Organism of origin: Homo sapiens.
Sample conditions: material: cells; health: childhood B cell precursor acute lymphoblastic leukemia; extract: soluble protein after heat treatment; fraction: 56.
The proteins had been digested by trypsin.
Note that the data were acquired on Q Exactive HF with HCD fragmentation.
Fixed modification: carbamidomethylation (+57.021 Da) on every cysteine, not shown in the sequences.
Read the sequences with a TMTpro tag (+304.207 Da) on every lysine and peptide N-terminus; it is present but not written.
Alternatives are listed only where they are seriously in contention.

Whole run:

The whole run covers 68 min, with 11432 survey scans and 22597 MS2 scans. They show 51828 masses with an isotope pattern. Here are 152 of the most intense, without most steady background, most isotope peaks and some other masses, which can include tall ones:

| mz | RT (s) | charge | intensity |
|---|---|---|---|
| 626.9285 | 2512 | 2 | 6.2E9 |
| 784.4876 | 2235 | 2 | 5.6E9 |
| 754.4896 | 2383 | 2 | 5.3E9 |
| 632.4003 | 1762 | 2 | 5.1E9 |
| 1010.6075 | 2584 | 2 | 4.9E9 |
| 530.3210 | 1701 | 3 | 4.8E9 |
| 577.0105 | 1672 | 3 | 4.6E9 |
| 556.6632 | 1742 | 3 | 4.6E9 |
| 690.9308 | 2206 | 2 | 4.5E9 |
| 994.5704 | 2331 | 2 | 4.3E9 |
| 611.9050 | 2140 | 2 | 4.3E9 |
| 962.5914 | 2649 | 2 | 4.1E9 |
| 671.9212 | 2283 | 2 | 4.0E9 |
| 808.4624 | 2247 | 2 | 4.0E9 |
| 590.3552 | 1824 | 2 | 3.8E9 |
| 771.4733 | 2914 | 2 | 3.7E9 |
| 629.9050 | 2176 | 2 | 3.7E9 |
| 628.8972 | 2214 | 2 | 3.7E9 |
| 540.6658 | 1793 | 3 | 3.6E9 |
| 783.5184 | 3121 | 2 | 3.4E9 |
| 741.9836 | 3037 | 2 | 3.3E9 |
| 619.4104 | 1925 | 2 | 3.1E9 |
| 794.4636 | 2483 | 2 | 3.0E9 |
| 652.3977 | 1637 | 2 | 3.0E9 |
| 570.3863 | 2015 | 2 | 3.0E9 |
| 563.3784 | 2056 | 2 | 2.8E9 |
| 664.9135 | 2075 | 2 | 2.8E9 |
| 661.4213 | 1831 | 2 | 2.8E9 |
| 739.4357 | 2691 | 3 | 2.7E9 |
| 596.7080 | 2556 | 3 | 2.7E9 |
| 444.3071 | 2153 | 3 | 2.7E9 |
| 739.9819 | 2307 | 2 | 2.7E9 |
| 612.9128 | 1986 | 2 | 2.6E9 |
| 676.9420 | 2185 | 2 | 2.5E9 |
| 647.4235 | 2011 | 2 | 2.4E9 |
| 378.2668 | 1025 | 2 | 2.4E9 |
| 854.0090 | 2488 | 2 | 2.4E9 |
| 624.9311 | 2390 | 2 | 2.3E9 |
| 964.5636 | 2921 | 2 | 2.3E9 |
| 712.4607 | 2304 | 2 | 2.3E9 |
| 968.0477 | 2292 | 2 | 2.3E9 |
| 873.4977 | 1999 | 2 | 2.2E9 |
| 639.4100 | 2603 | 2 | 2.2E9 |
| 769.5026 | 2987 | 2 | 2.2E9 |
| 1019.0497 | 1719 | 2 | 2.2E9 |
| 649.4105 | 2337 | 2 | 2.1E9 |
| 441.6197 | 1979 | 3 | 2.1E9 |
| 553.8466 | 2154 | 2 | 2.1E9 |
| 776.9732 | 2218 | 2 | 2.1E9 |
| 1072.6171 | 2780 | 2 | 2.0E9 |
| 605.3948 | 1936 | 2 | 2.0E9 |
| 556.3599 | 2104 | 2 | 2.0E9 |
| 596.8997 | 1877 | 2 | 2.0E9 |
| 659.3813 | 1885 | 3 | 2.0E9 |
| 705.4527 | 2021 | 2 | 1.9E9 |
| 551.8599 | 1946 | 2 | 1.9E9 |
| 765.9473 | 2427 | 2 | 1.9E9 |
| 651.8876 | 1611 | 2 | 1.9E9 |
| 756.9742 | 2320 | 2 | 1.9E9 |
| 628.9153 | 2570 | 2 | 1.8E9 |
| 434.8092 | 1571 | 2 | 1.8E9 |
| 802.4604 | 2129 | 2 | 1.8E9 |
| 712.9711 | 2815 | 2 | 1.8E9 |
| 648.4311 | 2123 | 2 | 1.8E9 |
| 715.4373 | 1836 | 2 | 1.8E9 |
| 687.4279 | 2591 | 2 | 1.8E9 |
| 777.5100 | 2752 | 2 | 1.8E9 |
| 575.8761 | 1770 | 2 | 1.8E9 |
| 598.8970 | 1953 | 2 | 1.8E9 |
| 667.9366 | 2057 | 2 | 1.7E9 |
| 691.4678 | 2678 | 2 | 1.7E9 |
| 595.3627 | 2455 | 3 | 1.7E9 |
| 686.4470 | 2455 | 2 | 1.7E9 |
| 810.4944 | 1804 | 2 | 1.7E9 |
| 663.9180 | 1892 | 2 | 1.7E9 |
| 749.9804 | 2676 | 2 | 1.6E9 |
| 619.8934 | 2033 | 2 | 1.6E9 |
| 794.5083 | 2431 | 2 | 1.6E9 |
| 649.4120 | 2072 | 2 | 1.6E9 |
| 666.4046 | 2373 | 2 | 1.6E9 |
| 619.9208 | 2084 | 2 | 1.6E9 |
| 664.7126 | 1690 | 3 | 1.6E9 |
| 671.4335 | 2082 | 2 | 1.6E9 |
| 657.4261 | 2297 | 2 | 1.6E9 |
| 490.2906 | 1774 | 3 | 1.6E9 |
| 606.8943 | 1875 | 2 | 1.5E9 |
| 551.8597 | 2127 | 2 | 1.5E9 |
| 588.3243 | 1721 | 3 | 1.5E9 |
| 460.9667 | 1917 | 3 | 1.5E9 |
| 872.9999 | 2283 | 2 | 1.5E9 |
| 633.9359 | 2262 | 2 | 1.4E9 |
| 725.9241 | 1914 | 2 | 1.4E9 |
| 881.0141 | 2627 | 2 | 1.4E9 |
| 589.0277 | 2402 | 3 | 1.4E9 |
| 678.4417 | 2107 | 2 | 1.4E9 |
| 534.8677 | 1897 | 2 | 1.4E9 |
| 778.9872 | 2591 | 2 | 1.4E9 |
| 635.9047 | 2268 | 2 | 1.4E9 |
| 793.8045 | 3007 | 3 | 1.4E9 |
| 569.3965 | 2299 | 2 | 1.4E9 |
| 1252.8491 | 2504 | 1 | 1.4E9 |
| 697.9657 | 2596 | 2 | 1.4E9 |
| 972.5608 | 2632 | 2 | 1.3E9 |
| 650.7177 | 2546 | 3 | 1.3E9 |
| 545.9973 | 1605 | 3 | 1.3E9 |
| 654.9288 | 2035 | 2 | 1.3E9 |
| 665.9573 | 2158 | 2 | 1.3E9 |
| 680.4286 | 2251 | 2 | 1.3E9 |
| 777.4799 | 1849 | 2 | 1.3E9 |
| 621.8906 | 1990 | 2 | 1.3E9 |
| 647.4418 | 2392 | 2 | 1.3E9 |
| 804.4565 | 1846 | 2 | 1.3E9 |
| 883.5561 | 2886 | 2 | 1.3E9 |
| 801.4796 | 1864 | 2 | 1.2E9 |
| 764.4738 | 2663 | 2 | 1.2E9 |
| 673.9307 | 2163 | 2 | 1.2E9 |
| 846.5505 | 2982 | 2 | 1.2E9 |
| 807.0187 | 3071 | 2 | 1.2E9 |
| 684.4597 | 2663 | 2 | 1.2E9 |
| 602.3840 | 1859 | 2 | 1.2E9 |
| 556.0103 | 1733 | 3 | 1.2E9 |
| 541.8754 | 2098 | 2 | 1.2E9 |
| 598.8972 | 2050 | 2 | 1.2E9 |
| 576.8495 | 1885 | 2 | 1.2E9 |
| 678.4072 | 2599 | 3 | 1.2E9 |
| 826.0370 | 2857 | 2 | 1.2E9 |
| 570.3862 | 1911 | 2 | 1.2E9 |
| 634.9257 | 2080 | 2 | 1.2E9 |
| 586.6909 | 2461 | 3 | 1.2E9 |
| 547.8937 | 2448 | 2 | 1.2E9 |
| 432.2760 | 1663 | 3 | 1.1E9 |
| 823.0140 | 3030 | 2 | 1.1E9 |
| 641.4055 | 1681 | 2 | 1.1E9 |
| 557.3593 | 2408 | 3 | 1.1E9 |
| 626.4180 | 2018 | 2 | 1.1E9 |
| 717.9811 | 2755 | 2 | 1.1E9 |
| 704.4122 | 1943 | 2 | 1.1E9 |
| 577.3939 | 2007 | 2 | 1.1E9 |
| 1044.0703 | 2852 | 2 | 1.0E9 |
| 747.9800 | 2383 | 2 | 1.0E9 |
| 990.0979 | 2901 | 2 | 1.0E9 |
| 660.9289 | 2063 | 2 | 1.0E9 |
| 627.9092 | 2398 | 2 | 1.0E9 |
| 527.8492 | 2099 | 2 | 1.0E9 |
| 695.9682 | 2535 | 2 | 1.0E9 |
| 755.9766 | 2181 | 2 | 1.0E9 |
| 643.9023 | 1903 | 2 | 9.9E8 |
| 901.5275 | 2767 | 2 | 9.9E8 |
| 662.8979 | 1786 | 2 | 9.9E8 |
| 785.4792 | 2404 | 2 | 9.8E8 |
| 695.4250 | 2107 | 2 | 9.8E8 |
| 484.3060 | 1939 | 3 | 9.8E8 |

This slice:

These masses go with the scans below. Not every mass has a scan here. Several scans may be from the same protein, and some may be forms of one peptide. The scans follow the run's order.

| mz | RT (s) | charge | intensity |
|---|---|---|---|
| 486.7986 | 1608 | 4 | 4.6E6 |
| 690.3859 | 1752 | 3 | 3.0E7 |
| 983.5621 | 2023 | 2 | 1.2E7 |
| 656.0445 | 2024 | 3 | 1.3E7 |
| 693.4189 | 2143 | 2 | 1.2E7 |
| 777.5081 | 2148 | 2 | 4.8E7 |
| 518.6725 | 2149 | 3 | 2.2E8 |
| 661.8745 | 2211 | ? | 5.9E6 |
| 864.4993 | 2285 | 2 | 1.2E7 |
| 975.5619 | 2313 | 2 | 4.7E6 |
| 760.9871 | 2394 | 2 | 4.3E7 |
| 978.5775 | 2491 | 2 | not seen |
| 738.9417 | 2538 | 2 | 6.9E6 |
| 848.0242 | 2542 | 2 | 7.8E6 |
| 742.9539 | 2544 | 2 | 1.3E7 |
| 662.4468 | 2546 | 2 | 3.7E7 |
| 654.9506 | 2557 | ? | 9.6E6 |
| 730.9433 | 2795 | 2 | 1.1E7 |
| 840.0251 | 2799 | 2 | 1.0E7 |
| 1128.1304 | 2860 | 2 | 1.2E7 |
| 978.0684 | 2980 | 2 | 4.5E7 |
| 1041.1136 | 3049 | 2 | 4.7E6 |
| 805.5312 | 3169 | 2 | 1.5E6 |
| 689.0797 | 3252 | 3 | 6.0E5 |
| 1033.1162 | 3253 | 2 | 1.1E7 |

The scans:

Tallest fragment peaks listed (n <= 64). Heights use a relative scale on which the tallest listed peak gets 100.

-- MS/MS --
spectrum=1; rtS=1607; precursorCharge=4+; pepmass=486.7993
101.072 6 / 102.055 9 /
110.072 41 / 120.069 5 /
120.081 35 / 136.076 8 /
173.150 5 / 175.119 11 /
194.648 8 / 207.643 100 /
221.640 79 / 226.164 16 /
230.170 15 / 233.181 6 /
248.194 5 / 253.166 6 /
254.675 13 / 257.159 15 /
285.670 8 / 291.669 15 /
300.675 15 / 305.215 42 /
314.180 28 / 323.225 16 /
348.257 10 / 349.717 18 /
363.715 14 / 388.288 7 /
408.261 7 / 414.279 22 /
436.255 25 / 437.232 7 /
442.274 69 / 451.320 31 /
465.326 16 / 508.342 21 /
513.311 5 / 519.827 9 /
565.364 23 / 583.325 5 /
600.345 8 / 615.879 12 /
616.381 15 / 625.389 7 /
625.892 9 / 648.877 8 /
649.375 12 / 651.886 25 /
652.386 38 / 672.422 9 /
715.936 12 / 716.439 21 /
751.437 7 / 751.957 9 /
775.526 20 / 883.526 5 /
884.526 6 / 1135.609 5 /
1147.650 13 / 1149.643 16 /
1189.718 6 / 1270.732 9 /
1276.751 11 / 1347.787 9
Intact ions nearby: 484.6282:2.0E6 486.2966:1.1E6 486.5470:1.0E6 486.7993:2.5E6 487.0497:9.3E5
Possible sequences: {"HASLIRPLGEGGK selected as M+1": "high, 99%"}
Source protein: Conserved oligomeric Golgi complex subunit 5 (COG5, Q9UP83)
Fragment matches: 451.320 [y1], 226.164 [y1^2+], 508.342 [y2], 254.675 [y2^2+], 565.364 [y3], 615.879 [y9^2+], 672.422 [y10^2+], 715.936 [y11^2+], 442.274 [b1], 221.640 [b1^2+], 513.311 [b2], 257.159 [b2^2+], 600.345 [b3], 300.675 [b3^2+], 625.389 [b9^2+], 291.669 [b3-H2O^2+], 616.381 [b9-H2O^2+], 414.279 [a1], 102.055 [imm. E], 110.072 [imm. H], 305.215 [intact tag], 625.892 [b9^2+ 13C], 716.439 [y11^2+ 13C]

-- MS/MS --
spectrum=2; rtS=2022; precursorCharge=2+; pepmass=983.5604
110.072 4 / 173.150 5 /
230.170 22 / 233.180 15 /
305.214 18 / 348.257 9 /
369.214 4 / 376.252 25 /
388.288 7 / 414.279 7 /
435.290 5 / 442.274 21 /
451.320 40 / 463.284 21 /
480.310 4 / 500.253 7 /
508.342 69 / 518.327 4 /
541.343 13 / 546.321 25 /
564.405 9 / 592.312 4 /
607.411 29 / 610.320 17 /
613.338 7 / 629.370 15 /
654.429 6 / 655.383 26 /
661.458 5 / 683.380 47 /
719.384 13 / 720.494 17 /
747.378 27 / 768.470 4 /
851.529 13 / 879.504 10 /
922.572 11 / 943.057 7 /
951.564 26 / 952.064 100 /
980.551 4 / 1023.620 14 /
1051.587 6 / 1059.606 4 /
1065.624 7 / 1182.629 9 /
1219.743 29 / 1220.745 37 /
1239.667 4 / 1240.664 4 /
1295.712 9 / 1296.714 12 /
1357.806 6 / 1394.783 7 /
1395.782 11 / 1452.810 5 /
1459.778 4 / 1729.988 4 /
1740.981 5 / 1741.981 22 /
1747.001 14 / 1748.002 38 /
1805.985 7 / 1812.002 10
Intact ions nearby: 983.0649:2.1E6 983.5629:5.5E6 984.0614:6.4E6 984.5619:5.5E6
Possible sequences: {"ASM[Oxidation]HPVTAMLVGK": "high, 99%"}
Source protein: Leukotriene A-4 hydrolase (LTA4H, P09960)
Fragment matches: 451.320 [y1], 508.342 [y2], 607.411 [y3], 720.494 [y4], 851.529 [y5], 922.572 [y6], 1023.620 [y7], 1219.743 [y9], 376.252 [b1], 463.284 [b2], 610.320 [b3], 747.378 [b4], 546.321 [b3-CH4SO], 592.312 [b3-H2O], 683.380 [b4-CH4SO], 879.504 [b6-CH4SO], 980.551 [b7-CH4SO], 1051.587 [b8-CH4SO], 1182.629 [b9-CH4SO], 1295.712 [b10-CH4SO], 1394.783 [b11-CH4SO], 348.257 [a1], 435.290 [a2], 719.384 [a4], 951.564 [prec-CH4SO^2+], 369.214 [internal-PVTA], 500.253 [internal-PVTAM], 613.338 [internal-PVTAML], 110.072 [imm. H], 305.214 [intact tag], 1220.745 [y9 13C], 1296.714 [b10-CH4SO 13C], 1395.782 [b11-CH4SO 13C]

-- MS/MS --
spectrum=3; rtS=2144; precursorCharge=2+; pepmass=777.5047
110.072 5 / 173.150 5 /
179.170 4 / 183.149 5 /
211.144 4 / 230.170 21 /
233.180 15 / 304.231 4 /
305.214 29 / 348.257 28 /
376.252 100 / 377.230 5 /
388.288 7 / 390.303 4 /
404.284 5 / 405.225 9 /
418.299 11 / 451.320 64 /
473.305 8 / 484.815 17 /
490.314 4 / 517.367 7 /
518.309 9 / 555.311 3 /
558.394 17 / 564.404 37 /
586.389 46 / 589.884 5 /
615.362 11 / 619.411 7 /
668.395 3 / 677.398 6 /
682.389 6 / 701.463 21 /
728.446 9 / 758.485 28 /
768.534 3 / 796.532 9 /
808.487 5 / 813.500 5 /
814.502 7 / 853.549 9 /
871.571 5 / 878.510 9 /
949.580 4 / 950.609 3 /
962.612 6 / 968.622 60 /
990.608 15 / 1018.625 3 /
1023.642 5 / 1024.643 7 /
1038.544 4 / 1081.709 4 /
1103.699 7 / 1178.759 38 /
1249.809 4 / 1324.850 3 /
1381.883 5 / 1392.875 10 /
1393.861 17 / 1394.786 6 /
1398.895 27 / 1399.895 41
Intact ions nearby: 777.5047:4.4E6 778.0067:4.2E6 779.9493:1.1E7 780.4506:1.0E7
Possible sequences: {"APLPLGHIK": "high, 99%"}
Source protein: Leukotriene A-4 hydrolase (LTA4H, P09960)
Fragment matches: 451.320 [y1], 564.404 [y2], 701.463 [y3], 758.485 [y4], 871.571 [y5], 968.622 [y6], 484.815 [y6^2+], 1081.709 [y7], 1178.759 [y8], 589.884 [y8^2+], 376.252 [b1], 473.305 [b2], 586.389 [b3], 796.532 [b5], 853.549 [b6], 990.608 [b7], 1103.699 [b8], 348.257 [a1], 558.394 [a3], 768.534 [a5], 962.612 [a7], 183.149 [internal-PL-CO], 211.144 [internal-PL], 405.225 [internal-PLGH], 518.309 [internal-PLGHI], 615.362 [internal-PLPLGH], 110.072 [imm. H], 305.214 [intact tag]

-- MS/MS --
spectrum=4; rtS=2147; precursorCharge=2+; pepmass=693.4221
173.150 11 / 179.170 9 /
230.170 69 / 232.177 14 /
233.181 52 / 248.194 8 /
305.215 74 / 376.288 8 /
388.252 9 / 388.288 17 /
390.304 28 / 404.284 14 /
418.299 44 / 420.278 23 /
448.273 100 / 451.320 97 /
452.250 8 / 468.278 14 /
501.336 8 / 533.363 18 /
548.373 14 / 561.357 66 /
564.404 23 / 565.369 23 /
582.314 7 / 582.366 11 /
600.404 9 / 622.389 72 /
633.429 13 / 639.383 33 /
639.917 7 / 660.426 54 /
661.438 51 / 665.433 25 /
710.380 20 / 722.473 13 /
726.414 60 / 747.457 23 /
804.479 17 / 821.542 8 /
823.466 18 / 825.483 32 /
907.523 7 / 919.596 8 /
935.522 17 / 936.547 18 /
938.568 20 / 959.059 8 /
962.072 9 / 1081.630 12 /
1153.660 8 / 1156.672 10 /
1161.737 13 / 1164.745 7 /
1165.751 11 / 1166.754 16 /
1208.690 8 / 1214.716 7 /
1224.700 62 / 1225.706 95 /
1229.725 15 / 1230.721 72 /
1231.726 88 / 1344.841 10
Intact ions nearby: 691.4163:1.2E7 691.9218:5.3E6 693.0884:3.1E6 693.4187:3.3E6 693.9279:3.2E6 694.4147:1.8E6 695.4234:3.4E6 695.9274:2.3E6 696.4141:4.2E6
Possible sequences: {"E[Methyl]IVSGMK": "fairly high, 90%"}
Source protein: Rho GDP-dissociation inhibitor 1 (ARHGDIA, P52565)
Fragment matches: 451.320 [y1], 582.366 [y2], 639.383 [y3], 726.414 [y4], 825.483 [y5], 938.568 [y6], 448.273 [b1], 561.357 [b2], 660.426 [b3], 747.457 [b4], 804.479 [b5], 935.522 [b6], 420.278 [a1], 533.363 [a2], 907.523 [a6], 305.215 [intact tag]

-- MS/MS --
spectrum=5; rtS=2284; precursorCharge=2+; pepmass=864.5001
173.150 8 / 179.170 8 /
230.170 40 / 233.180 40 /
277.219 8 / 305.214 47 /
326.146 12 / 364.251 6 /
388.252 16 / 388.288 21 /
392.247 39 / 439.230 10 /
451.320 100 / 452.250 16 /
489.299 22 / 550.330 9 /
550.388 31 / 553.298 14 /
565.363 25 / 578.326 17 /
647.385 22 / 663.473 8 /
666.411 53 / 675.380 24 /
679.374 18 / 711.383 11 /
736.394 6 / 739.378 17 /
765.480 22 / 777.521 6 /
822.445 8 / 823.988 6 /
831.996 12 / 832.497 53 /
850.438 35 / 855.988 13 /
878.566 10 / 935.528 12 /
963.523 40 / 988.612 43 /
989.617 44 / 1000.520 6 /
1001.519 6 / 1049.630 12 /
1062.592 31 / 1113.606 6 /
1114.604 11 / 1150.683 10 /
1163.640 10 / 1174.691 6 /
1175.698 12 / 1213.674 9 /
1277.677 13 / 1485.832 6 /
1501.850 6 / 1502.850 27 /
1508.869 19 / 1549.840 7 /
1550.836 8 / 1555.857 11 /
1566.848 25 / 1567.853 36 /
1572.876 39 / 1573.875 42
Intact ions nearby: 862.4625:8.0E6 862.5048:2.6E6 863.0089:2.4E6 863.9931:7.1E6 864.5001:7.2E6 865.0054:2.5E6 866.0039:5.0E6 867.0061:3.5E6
Possible sequences: {"SWTGNLVTNK": "high, 99%"}
Source protein: Leukotriene A-4 hydrolase (LTA4H, P09960)
Fragment matches: 451.320 [y1], 565.363 [y2], 666.411 [y3], 765.480 [y4], 878.566 [y5], 1049.630 [y7], 1150.683 [y8], 392.247 [b1], 578.326 [b2], 679.374 [b3], 736.394 [b4], 850.438 [b5], 963.523 [b6], 1062.592 [b7], 1163.640 [b8], 1277.677 [b9], 364.251 [a1], 550.330 [a2], 822.445 [a5], 935.528 [a6], 855.988 [prec-NH3^2+], 305.214 [intact tag]

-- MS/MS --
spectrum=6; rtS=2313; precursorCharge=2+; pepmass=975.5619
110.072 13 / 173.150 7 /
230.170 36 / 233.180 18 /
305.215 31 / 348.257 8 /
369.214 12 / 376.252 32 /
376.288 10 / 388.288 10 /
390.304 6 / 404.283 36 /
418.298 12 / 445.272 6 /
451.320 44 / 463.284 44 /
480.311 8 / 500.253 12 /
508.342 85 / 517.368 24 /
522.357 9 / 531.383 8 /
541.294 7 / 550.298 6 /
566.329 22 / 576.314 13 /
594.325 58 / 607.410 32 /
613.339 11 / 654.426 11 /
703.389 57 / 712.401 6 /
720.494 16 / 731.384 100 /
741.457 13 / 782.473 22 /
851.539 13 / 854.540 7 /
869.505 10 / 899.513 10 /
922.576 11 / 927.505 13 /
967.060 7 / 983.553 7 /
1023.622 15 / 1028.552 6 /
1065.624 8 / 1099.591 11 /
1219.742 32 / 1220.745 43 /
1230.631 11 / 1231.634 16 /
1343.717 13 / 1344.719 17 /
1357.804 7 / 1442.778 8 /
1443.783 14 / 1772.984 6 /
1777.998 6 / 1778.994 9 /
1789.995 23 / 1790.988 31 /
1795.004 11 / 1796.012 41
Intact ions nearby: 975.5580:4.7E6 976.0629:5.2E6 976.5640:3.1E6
Compared with scan 2, the neutral mass is about 16.00 Da lighter. Shared peaks include scan 2's y1, y2, y3, y4, y5, y6, y7 and y9. Shifted by that mass: that scan's b3 to 594.325, b4 to 731.384.
Possible sequences: {"ASMHPVTAMLVGK": "high, 99%"}
Source protein: Leukotriene A-4 hydrolase (LTA4H, P09960)
Fragment matches: 451.320 [y1], 508.342 [y2], 607.410 [y3], 720.494 [y4], 851.539 [y5], 922.576 [y6], 1023.622 [y7], 1219.742 [y9], 376.252 [b1], 463.284 [b2], 594.325 [b3], 731.384 [b4], 927.505 [b6], 1028.552 [b7], 1099.591 [b8], 550.298 [b8^2+], 1230.631 [b9], 1343.717 [b10], 1442.778 [b11], 445.272 [b2-H2O], 576.314 [b3-H2O], 541.294 [b8-H2O^2+], 348.257 [a1], 566.329 [a3], 703.389 [a4], 899.513 [a6], 369.214 [internal-PVTA], 500.253 [internal-PVTAM], 613.339 [internal-PVTAML], 110.072 [imm. H], 305.215 [intact tag], 1220.745 [y9 13C], 1344.719 [b10 13C]

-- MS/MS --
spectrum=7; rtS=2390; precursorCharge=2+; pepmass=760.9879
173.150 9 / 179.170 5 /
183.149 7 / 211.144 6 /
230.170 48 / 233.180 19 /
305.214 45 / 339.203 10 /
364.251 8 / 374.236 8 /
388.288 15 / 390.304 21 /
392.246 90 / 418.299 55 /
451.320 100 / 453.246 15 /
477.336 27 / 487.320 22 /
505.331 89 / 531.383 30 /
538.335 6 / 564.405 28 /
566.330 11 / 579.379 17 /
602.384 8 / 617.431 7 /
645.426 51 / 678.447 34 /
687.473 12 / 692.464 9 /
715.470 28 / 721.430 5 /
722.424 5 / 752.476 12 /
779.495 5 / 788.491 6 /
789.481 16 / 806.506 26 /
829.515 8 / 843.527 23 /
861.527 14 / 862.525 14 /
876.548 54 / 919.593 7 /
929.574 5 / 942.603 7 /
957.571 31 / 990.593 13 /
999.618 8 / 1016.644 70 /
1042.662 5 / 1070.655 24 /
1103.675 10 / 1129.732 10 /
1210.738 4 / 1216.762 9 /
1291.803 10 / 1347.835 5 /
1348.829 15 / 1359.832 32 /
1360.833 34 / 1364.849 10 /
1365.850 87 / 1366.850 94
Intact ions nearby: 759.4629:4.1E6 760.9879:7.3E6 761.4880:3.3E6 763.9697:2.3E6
Possible sequences: {"LLNPSLQK": "high, 99%"}
Source protein: Exportin-5 (XPO5, Q9HAV4)
Fragment matches: 451.320 [y1], 579.379 [y2], 692.464 [y3], 779.495 [y4], 876.548 [y5], 990.593 [y6], 1103.675 [y7], 418.299 [b1], 531.383 [b2], 645.426 [b3], 829.515 [b5], 942.603 [b6], 1070.655 [b7], 390.304 [a1], 617.431 [a3], 1042.662 [a7], 752.476 [prec-NH3^2+], 305.214 [intact tag]

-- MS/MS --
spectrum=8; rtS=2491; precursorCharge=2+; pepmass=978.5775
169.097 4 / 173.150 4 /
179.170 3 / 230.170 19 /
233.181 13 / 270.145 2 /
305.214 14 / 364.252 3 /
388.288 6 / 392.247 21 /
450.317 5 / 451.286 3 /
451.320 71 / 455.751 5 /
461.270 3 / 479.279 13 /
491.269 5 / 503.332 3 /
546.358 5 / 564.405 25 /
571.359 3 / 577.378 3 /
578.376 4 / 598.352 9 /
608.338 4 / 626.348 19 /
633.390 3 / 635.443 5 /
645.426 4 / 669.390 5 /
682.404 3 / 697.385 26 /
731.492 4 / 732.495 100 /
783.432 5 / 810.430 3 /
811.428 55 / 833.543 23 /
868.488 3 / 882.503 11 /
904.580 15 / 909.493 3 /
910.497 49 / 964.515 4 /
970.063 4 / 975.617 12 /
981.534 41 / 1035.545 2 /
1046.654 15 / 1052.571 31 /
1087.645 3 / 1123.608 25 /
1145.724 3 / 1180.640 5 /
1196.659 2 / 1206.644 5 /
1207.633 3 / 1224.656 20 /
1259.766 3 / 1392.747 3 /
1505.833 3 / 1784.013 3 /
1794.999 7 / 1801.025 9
Possible sequences: {"SSFANVAAATPAIK": "high, 99%"}
Source protein: Death-inducer obliterator 1 (DIDO1, Q9BTC0)
Fragment matches: 451.320 [y1], 564.405 [y2], 635.443 [y3], 732.495 [y4], 833.543 [y5], 904.580 [y6], 975.617 [y7], 1046.654 [y8], 1145.724 [y9], 1259.766 [y10], 392.247 [b1], 479.279 [b2], 626.348 [b3], 697.385 [b4], 811.428 [b5], 910.497 [b6], 981.534 [b7], 1052.571 [b8], 1123.608 [b9], 1224.656 [b10], 1392.747 [b12], 1505.833 [b13], 461.270 [b2-H2O], 608.338 [b3-H2O], 964.515 [b7-NH3], 1035.545 [b8-NH3], 1206.644 [b10-H2O], 1207.633 [b10-NH3], 364.252 [a1], 451.286 [a2], 598.352 [a3], 669.390 [a4], 783.432 [a5], 882.503 [a6], 1196.659 [a10], 970.063 [prec-NH3^2+], 169.097 [internal-PA], 270.145 [internal-ATP], 305.214 [intact tag]

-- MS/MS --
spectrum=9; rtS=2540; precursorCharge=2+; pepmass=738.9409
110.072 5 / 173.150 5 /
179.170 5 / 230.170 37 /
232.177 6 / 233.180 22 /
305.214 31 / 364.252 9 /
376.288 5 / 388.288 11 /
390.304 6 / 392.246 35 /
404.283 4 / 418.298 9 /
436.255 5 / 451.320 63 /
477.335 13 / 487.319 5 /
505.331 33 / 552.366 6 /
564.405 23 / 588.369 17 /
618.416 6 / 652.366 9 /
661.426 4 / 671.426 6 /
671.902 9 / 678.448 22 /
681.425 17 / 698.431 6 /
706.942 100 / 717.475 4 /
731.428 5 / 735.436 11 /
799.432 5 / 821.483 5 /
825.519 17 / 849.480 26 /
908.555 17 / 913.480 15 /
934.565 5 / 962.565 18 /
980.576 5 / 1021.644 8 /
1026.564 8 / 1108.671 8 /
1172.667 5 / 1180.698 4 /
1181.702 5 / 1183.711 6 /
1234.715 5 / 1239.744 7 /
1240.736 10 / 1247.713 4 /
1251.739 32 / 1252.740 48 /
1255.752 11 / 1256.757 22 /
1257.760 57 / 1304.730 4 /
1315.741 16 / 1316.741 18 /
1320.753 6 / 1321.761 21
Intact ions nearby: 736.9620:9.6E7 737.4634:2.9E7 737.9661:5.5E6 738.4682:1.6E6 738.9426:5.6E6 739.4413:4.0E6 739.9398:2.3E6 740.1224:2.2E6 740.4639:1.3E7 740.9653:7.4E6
Possible sequences: {"SIM[Oxidation]FNLK": "low, 50%", "SLM[Oxidation]FNLK": "low, 50%"}
The sequence fits with Ile and with Leu.
Source protein: Death-inducer obliterator 1 (DIDO1, Q9BTC0) (or a close relative)
Fragment matches, assuming the first: 451.320 [y1], 564.405 [y2], 678.448 [y3], 825.519 [y4], 392.246 [b1], 505.331 [b2], 652.366 [b3], 799.432 [b4], 913.480 [b5], 1026.564 [b6], 661.426 [y3-NH3], 908.555 [y5-CH4SO], 1021.644 [y6-CH4SO], 487.319 [b2-H2O], 588.369 [b3-CH4SO], 735.436 [b4-CH4SO], 849.480 [b5-CH4SO], 962.565 [b6-CH4SO], 364.252 [a1], 477.335 [a2], 706.942 [prec-CH4SO^2+], 305.214 [intact tag]

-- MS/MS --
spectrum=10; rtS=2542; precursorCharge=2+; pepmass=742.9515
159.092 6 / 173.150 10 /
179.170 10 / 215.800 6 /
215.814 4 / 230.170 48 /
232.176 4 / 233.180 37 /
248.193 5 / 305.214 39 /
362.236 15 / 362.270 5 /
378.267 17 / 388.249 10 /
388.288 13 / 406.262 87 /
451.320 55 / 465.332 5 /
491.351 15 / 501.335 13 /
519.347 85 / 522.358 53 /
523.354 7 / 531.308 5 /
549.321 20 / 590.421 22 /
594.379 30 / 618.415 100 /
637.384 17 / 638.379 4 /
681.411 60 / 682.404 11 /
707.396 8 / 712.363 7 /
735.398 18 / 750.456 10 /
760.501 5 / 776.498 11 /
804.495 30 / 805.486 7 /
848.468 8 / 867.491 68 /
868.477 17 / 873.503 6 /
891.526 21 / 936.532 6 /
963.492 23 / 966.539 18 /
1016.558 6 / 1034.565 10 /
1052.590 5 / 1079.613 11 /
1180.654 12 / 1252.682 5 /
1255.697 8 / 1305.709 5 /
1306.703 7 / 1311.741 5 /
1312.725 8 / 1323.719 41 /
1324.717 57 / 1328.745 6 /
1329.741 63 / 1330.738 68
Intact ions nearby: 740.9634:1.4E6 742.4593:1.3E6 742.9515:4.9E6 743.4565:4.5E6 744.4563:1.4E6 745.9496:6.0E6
Possible sequences: {"TLVWSE[Methyl]K": "fairly high, 90%"}
Source protein: Leukotriene A-4 hydrolase (LTA4H, P09960)
Fragment matches: 451.320 [y1], 594.379 [y2], 681.411 [y3], 867.491 [y4], 406.262 [b1], 519.347 [b2], 618.415 [b3], 804.495 [b4], 891.526 [b5], 501.335 [b2-H2O], 378.267 [a1], 491.351 [a2], 590.421 [a3], 776.498 [a4], 159.092 [imm. W], 305.214 [intact tag]

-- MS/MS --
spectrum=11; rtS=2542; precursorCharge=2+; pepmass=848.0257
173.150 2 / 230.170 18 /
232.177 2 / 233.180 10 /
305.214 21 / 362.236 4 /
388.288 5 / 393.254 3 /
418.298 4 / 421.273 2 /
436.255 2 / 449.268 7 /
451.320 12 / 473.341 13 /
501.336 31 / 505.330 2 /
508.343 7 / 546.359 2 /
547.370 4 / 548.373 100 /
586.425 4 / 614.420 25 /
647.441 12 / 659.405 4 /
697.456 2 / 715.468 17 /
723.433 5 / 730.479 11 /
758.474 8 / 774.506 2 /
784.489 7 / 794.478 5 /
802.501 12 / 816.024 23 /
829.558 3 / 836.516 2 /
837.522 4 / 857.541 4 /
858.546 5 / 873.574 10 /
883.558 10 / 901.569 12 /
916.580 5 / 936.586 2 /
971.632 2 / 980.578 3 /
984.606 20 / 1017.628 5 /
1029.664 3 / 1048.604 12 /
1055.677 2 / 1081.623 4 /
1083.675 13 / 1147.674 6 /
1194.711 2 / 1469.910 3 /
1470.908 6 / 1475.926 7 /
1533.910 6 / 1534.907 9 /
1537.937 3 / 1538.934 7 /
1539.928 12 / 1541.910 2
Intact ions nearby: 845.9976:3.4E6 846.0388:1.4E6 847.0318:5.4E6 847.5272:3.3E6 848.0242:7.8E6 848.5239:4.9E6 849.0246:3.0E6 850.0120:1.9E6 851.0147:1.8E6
Possible sequences: {"PVLTSVM[Oxidation]VPK": "high, 99%"}
Source protein: Death-inducer obliterator 1 (DIDO1, Q9BTC0)
Fragment matches: 451.320 [y1], 548.373 [y2], 647.441 [y3], 794.478 [y4], 980.578 [y6], 1081.623 [y7], 1194.711 [y8], 501.336 [b2], 614.420 [b3], 715.468 [b4], 802.501 [b5], 901.569 [b6], 1048.604 [b7], 1147.674 [b8], 730.479 [y4-CH4SO], 916.580 [y6-CH4SO], 1017.628 [y7-CH4SO], 697.456 [b4-H2O], 784.489 [b5-H2O], 883.558 [b6-H2O], 984.606 [b7-CH4SO], 1083.675 [b8-CH4SO], 473.341 [a2], 586.425 [a3], 774.506 [a5], 873.574 [a6], 816.024 [prec-CH4SO^2+], 305.214 [intact tag]

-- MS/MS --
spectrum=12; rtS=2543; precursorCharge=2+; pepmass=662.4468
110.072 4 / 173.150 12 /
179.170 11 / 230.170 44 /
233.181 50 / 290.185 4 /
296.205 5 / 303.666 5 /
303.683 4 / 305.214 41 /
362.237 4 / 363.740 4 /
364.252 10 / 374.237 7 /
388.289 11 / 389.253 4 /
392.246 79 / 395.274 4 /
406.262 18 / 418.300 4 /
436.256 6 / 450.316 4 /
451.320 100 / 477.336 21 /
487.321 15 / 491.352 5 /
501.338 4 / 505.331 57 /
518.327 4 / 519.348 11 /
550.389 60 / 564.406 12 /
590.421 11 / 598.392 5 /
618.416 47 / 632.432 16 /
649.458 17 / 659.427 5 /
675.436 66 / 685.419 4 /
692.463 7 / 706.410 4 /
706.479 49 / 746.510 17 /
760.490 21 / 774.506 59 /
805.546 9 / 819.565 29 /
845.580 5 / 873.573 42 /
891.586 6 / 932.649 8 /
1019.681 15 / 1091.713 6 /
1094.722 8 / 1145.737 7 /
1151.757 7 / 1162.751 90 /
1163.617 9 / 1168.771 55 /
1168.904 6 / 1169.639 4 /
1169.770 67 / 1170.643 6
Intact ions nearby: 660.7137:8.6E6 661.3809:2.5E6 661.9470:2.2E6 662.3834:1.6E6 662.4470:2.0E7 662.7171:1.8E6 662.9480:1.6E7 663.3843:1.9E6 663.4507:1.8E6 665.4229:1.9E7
Possible sequences: {"SILGVVK": "high, 99%"}
Source protein: Exportin-5 (XPO5, Q9HAV4)
Fragment matches: 451.320 [y1], 550.389 [y2], 649.458 [y3], 706.479 [y4], 819.565 [y5], 932.649 [y6], 392.246 [b1], 505.331 [b2], 618.416 [b3], 675.436 [b4], 774.506 [b5], 873.573 [b6], 632.432 [y3-NH3], 487.321 [b2-H2O], 364.252 [a1], 477.336 [a2], 590.421 [a3], 746.510 [a5], 845.580 [a6], 305.214 [intact tag]

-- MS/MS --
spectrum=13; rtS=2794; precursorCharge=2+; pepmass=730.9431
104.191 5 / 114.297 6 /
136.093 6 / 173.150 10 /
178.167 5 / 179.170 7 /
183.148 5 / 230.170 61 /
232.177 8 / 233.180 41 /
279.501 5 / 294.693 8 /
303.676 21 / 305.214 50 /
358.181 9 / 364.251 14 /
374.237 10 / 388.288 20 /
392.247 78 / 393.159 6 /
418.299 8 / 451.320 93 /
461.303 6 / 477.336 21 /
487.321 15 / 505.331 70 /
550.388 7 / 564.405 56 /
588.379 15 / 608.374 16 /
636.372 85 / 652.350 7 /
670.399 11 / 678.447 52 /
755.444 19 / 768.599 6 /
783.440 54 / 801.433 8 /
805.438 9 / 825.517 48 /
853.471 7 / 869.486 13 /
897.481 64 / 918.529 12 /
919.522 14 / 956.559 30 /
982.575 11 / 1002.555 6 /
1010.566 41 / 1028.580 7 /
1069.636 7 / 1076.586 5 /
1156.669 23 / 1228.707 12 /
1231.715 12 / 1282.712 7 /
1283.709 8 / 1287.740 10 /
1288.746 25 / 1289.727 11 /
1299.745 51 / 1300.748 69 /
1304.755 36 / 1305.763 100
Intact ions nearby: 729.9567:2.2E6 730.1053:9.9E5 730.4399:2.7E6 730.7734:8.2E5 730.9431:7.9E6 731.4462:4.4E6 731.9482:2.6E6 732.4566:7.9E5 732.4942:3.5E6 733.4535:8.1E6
Possible sequences: {"SIMFNLK": "low, 50%", "SLMFNLK": "low, 50%"}
The sequence fits with Ile and with Leu.
Source protein: Death-inducer obliterator 1 (DIDO1, Q9BTC0) (or a close relative)
Fragment matches, assuming the first: 451.320 [y1], 564.405 [y2], 678.447 [y3], 825.517 [y4], 956.559 [y5], 1069.636 [y6], 392.247 [b1], 505.331 [b2], 636.372 [b3], 783.440 [b4], 897.481 [b5], 1010.566 [b6], 487.321 [b2-H2O], 364.251 [a1], 477.336 [a2], 608.374 [a3], 755.444 [a4], 869.486 [a5], 982.575 [a6], 393.159 [internal-MFN], 305.214 [intact tag]

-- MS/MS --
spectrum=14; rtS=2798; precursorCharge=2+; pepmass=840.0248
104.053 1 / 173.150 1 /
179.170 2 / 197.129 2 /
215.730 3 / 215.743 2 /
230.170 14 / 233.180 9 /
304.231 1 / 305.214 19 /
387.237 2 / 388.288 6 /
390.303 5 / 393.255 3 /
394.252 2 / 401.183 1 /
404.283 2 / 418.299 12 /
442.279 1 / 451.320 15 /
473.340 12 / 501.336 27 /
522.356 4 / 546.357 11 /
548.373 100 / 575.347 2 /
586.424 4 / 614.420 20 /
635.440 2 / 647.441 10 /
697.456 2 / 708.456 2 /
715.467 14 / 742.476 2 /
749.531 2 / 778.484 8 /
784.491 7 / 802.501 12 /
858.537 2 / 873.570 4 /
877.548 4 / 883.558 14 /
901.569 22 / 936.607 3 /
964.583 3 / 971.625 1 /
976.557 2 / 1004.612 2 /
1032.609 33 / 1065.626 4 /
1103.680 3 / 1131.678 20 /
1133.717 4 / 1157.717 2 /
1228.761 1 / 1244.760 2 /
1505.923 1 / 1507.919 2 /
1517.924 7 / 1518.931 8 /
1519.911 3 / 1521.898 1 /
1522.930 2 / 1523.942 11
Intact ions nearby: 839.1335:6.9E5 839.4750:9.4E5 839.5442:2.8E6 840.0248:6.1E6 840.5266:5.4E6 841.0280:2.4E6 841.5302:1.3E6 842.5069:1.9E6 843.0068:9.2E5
Against scan 11, this peptide measures about 16.00 Da lighter. The peaks in common include scan 11's b2, b3, b4, b5, b6, y1, y2 and y3. Shifted by that mass: that scan's b7 to 1032.609, b8 to 1131.678, y4 to 778.484, y6 to 964.583, y7 to 1065.626.
Possible sequences: {"PVLTSVMVPK": "high, 99%"}
Source protein: Death-inducer obliterator 1 (DIDO1, Q9BTC0)
Fragment matches: 451.320 [y1], 548.373 [y2], 647.441 [y3], 778.484 [y4], 877.548 [y5], 964.583 [y6], 1065.626 [y7], 501.336 [b2], 614.420 [b3], 715.467 [b4], 802.501 [b5], 901.569 [b6], 1032.609 [b7], 1131.678 [b8], 697.456 [b4-H2O], 784.491 [b5-H2O], 883.558 [b6-H2O], 473.340 [a2], 586.424 [a3], 873.570 [a6], 1004.612 [a7], 1103.680 [a8], 197.129 [internal-VP], 104.053 [imm. M], 305.214 [intact tag]

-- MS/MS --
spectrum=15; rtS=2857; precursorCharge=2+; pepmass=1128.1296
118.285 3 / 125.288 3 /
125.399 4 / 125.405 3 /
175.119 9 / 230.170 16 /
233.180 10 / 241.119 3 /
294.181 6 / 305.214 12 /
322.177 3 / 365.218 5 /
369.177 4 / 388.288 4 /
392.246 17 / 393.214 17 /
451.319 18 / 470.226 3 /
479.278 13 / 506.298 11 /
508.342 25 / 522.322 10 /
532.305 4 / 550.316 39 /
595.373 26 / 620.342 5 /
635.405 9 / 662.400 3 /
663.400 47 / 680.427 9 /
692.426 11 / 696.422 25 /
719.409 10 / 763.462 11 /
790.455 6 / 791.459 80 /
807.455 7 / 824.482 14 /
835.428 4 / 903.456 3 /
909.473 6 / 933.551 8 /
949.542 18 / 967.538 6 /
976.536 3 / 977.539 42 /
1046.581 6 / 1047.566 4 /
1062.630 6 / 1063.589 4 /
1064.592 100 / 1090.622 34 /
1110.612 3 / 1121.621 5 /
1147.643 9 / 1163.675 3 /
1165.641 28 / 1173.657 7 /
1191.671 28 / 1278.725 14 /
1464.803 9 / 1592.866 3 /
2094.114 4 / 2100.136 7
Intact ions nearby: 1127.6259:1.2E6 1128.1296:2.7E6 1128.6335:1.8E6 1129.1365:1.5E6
Possible sequences: {"SSALQWLTPE[Methyl]QTSGK": "fairly high, 90%"}
Source protein: Leukotriene A-4 hydrolase (LTA4H, P09960)
Fragment matches: 451.319 [y1], 508.342 [y2], 595.373 [y3], 696.422 [y4], 824.482 [y5], 967.538 [y6], 1064.592 [y7], 1165.641 [y8], 1278.725 [y9], 1464.803 [y10], 1592.866 [y11], 392.246 [b1], 479.278 [b2], 550.316 [b3], 663.400 [b4], 791.459 [b5], 977.539 [b6], 1090.622 [b7], 1191.671 [b8], 807.455 [y5-NH3], 1046.581 [y7-H2O], 1047.566 [y7-NH3], 532.305 [b3-H2O], 1173.657 [b8-H2O], 522.322 [a3], 635.405 [a4], 763.462 [a5], 949.542 [a6], 1062.630 [a7], 1163.675 [a8], 241.119 [internal-PE[Methyl]], 369.177 [internal-PE[Methyl]Q], 470.226 [internal-TPE[Methyl]Q], 305.214 [intact tag]

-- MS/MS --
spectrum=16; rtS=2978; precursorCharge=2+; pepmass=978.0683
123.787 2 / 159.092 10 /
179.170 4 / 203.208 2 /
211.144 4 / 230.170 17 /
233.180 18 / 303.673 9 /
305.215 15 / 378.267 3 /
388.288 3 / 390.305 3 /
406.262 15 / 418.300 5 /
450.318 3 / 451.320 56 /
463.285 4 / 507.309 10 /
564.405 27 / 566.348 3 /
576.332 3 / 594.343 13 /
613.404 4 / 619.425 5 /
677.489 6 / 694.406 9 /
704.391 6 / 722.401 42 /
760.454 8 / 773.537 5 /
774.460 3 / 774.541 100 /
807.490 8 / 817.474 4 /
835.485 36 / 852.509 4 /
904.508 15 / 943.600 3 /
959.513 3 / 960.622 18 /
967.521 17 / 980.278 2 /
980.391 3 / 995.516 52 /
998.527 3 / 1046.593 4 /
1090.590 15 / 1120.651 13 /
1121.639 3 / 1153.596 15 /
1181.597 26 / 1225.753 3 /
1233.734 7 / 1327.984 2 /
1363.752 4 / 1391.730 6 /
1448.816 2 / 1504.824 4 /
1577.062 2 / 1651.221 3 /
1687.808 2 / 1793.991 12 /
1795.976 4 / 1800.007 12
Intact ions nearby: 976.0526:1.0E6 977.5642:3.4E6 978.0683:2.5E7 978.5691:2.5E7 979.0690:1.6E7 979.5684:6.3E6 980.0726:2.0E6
Possible sequences: {"TTSQLCWPLLK": "high, 99%"}
Source protein: Exportin-5 (XPO5, Q9HAV4)
Fragment matches: 451.320 [y1], 564.405 [y2], 677.489 [y3], 774.541 [y4], 960.622 [y5], 1120.651 [y6], 1233.734 [y7], 1448.816 [y9], 406.262 [b1], 507.309 [b2], 594.343 [b3], 722.401 [b4], 835.485 [b5], 995.516 [b6], 1181.597 [b7], 1391.730 [b9], 1504.824 [b10], 943.600 [y5-NH3], 576.332 [b3-H2O], 704.391 [b4-H2O], 817.474 [b5-H2O], 378.267 [a1], 566.348 [a3], 694.406 [a4], 807.490 [a5], 967.521 [a6], 1153.596 [a7], 211.144 [internal-PL], 159.092 [imm. W], 305.215 [intact tag]

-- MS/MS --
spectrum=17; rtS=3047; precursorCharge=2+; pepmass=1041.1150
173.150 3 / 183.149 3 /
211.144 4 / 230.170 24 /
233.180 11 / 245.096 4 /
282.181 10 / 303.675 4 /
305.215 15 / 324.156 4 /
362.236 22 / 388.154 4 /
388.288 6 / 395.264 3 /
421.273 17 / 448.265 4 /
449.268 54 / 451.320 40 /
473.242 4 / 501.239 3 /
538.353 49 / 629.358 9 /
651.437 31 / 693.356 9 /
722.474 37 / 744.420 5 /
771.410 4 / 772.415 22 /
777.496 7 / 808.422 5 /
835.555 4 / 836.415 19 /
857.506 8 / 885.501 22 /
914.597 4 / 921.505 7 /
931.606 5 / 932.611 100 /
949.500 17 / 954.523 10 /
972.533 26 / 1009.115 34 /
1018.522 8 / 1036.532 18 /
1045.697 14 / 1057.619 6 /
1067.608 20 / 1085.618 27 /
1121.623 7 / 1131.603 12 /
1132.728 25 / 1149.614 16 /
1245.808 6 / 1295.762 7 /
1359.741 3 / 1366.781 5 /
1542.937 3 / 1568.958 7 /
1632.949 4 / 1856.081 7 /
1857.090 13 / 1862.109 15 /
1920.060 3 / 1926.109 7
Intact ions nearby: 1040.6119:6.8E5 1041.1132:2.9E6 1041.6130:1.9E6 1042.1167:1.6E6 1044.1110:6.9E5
Possible sequences: {"GSPM[Oxidation]E[Methyl]ISLPIALSK": "fairly high, 90%"}
Source protein: Leukotriene A-4 hydrolase (LTA4H, P09960)
Fragment matches: 451.320 [y1], 538.353 [y2], 651.437 [y3], 722.474 [y4], 835.555 [y5], 932.611 [y6], 1045.697 [y7], 1132.728 [y8], 1245.808 [y9], 1632.949 [y12], 362.236 [b1], 449.268 [b2], 693.356 [b4], 836.415 [b5], 949.500 [b6], 1036.532 [b7], 1149.614 [b8], 1359.741 [b10], 914.597 [y6-H2O], 1568.958 [y12-CH4SO], 629.358 [b4-CH4SO], 772.415 [b5-CH4SO], 885.501 [b6-CH4SO], 972.533 [b7-CH4SO], 1018.522 [b7-H2O], 1085.618 [b8-CH4SO], 1131.603 [b8-H2O], 1295.762 [b10-CH4SO], 421.273 [a2], 808.422 [a5], 921.505 [a6], 1121.623 [a8], 1009.115 [prec-CH4SO^2+], 183.149 [internal-LP-CO], 211.144 [internal-LP], 245.096 [internal-PM[Oxidation]], 282.181 [internal-PIA], 388.154 [internal-PM[Oxidation]E[Methyl]], 395.264 [internal-LPIA], 501.239 [internal-PM[Oxidation]E[Methyl]I], 305.215 [intact tag]

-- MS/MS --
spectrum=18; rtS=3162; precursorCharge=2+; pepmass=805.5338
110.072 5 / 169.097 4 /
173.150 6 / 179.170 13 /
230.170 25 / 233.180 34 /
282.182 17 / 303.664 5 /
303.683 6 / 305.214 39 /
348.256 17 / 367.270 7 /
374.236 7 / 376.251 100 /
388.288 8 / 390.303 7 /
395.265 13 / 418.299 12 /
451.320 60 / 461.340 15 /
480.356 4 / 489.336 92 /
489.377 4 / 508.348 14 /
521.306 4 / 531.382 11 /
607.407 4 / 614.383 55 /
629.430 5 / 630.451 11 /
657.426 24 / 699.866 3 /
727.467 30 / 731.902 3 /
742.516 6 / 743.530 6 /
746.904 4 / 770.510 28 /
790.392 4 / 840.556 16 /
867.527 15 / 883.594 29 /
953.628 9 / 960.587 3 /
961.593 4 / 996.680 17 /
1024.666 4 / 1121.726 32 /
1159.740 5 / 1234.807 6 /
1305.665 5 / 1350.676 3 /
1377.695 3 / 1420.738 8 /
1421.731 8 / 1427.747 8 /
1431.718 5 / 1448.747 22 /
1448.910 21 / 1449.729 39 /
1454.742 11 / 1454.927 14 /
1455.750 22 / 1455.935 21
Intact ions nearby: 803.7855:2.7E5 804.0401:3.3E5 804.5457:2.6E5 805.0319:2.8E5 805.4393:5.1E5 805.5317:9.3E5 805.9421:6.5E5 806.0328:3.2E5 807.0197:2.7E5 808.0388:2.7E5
Possible sequences: {"ALPALLIYK": "high, 99%"}
Source protein: Phosducin-like protein (PDCL, Q13371)
Fragment matches: 451.320 [y1], 614.383 [y2], 727.467 [y3], 840.556 [y4], 953.628 [y5], 1024.666 [y6], 1121.726 [y7], 1234.807 [y8], 376.251 [b1], 489.336 [b2], 657.426 [b4], 770.510 [b5], 883.594 [b6], 996.680 [b7], 1159.740 [b8], 348.256 [a1], 461.340 [a2], 629.430 [a4], 742.516 [a5], 169.097 [internal-PA], 282.182 [internal-LPA], 395.265 [internal-LPAL], 508.348 [internal-PALLI], 305.214 [intact tag]

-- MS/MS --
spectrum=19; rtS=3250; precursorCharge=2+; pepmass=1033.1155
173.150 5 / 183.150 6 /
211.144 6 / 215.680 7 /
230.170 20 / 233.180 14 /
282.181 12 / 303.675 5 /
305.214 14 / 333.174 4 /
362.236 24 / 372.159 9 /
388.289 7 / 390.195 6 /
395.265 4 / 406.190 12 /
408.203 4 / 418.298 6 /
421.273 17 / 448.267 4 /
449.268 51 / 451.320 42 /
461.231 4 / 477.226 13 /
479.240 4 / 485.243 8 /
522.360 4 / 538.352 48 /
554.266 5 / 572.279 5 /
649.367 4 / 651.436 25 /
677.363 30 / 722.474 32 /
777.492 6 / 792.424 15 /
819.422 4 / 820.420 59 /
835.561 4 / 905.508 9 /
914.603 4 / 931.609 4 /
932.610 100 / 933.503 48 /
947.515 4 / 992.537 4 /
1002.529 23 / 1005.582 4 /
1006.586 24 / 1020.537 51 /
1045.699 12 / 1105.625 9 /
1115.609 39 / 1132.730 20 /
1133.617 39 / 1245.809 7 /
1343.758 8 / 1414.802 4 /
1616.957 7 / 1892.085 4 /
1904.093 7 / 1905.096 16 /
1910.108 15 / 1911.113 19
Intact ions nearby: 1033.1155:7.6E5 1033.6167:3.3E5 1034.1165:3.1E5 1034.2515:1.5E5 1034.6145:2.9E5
Against scan 17, this peptide measures about 16.00 Da lighter. Shared peaks include that scan's y2, y3, y4, y5, y6, y7, y8 and y9. Shifted by that mass: scan 17's b4 to 677.363, b5 to 820.420, b6 to 933.503, b7 to 1020.537, b8 to 1133.617.
Possible sequences: {"GSPME[Methyl]ISLPIALSK": "fairly high, 90%"}
Source protein: Leukotriene A-4 hydrolase (LTA4H, P09960)
Fragment matches: 451.320 [y1], 538.352 [y2], 651.436 [y3], 722.474 [y4], 835.561 [y5], 932.610 [y6], 1045.699 [y7], 1132.730 [y8], 1245.809 [y9], 1616.957 [y12], 362.236 [b1], 449.268 [b2], 677.363 [b4], 820.420 [b5], 933.503 [b6], 1020.537 [b7], 1133.617 [b8], 1343.758 [b10], 1414.802 [b11], 914.603 [y6-H2O], 1002.529 [b7-H2O], 1115.609 [b8-H2O], 421.273 [a2], 649.367 [a4], 792.424 [a5], 905.508 [a6], 992.537 [a7], 1105.625 [a8], 183.150 [internal-LP-CO], 211.144 [internal-LP], 282.181 [internal-PIA], 372.159 [internal-PME[Methyl]], 395.265 [internal-LPIA], 485.243 [internal-PME[Methyl]I], 572.279 [internal-PME[Methyl]IS], 305.214 [intact tag]

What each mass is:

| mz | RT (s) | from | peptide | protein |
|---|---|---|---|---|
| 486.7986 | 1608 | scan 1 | HASLIRPLGEGGK selected as M+1 | COG5 |
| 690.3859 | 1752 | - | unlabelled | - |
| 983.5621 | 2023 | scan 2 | ASM[Oxidation]HPVTAMLVGK | LTA4H |
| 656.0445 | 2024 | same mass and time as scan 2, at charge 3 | ASM[Oxidation]HPVTAMLVGK | LTA4H |
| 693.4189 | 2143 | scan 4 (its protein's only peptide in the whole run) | E[Methyl]IVSGMK | ARHGDIA (rests on one peptide) |
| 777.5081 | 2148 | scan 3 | APLPLGHIK | LTA4H |
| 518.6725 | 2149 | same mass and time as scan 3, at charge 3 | APLPLGHIK | LTA4H |
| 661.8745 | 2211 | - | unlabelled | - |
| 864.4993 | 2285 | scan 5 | SWTGNLVTNK | LTA4H |
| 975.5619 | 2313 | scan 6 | ASMHPVTAMLVGK | LTA4H |
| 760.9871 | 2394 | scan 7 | LLNPSLQK | XPO5 |
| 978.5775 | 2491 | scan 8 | SSFANVAAATPAIK | DIDO1 |
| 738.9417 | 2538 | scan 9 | SIM[Oxidation]FNLK (I or L uncertain) | DIDO1 (or a close relative) |
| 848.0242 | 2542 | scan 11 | PVLTSVM[Oxidation]VPK | DIDO1 |
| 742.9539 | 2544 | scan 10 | TLVWSE[Methyl]K | LTA4H |
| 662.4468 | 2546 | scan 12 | SILGVVK | XPO5 |
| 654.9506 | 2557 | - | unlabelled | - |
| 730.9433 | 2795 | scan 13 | SIMFNLK (I or L uncertain) | DIDO1 (or a close relative) |
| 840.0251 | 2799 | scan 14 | PVLTSVMVPK | DIDO1 |
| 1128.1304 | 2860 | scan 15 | SSALQWLTPE[Methyl]QTSGK | LTA4H |
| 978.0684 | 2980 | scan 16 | TTSQLCWPLLK | XPO5 |
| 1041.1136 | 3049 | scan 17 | GSPM[Oxidation]E[Methyl]ISLPIALSK | LTA4H |
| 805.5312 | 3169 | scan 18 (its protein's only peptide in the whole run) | ALPALLIYK | PDCL (rests on one peptide) |
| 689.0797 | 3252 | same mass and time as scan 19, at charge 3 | GSPME[Methyl]ISLPIALSK | LTA4H |
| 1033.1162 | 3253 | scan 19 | GSPME[Methyl]ISLPIALSK | LTA4H |

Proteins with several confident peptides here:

- Scans 2, 3, 5, 6, 10, 15, 17 and 19: 6 peptides of Leukotriene A-4 hydrolase (LTA4H, P09960). These scans cover residues 84-97, 113-127, 219-225, 301-310, 511-519 and 594-606 of its 611 residues.
- Scans 7, 12 and 16: 3 peptides of Exportin-5 (XPO5, Q9HAV4). These scans cover residues 727-733, 1047-1057 and 1133-1140 of its 1204 residues.
- Scans 8, 9, 11, 13 and 14: 3 peptides of Death-inducer obliterator 1 (DIDO1, Q9BTC0). These scans cover residues 571-584, 727-733 and 1001-1010 of its 2240 residues. 1 of the peptides could also come from a close relative.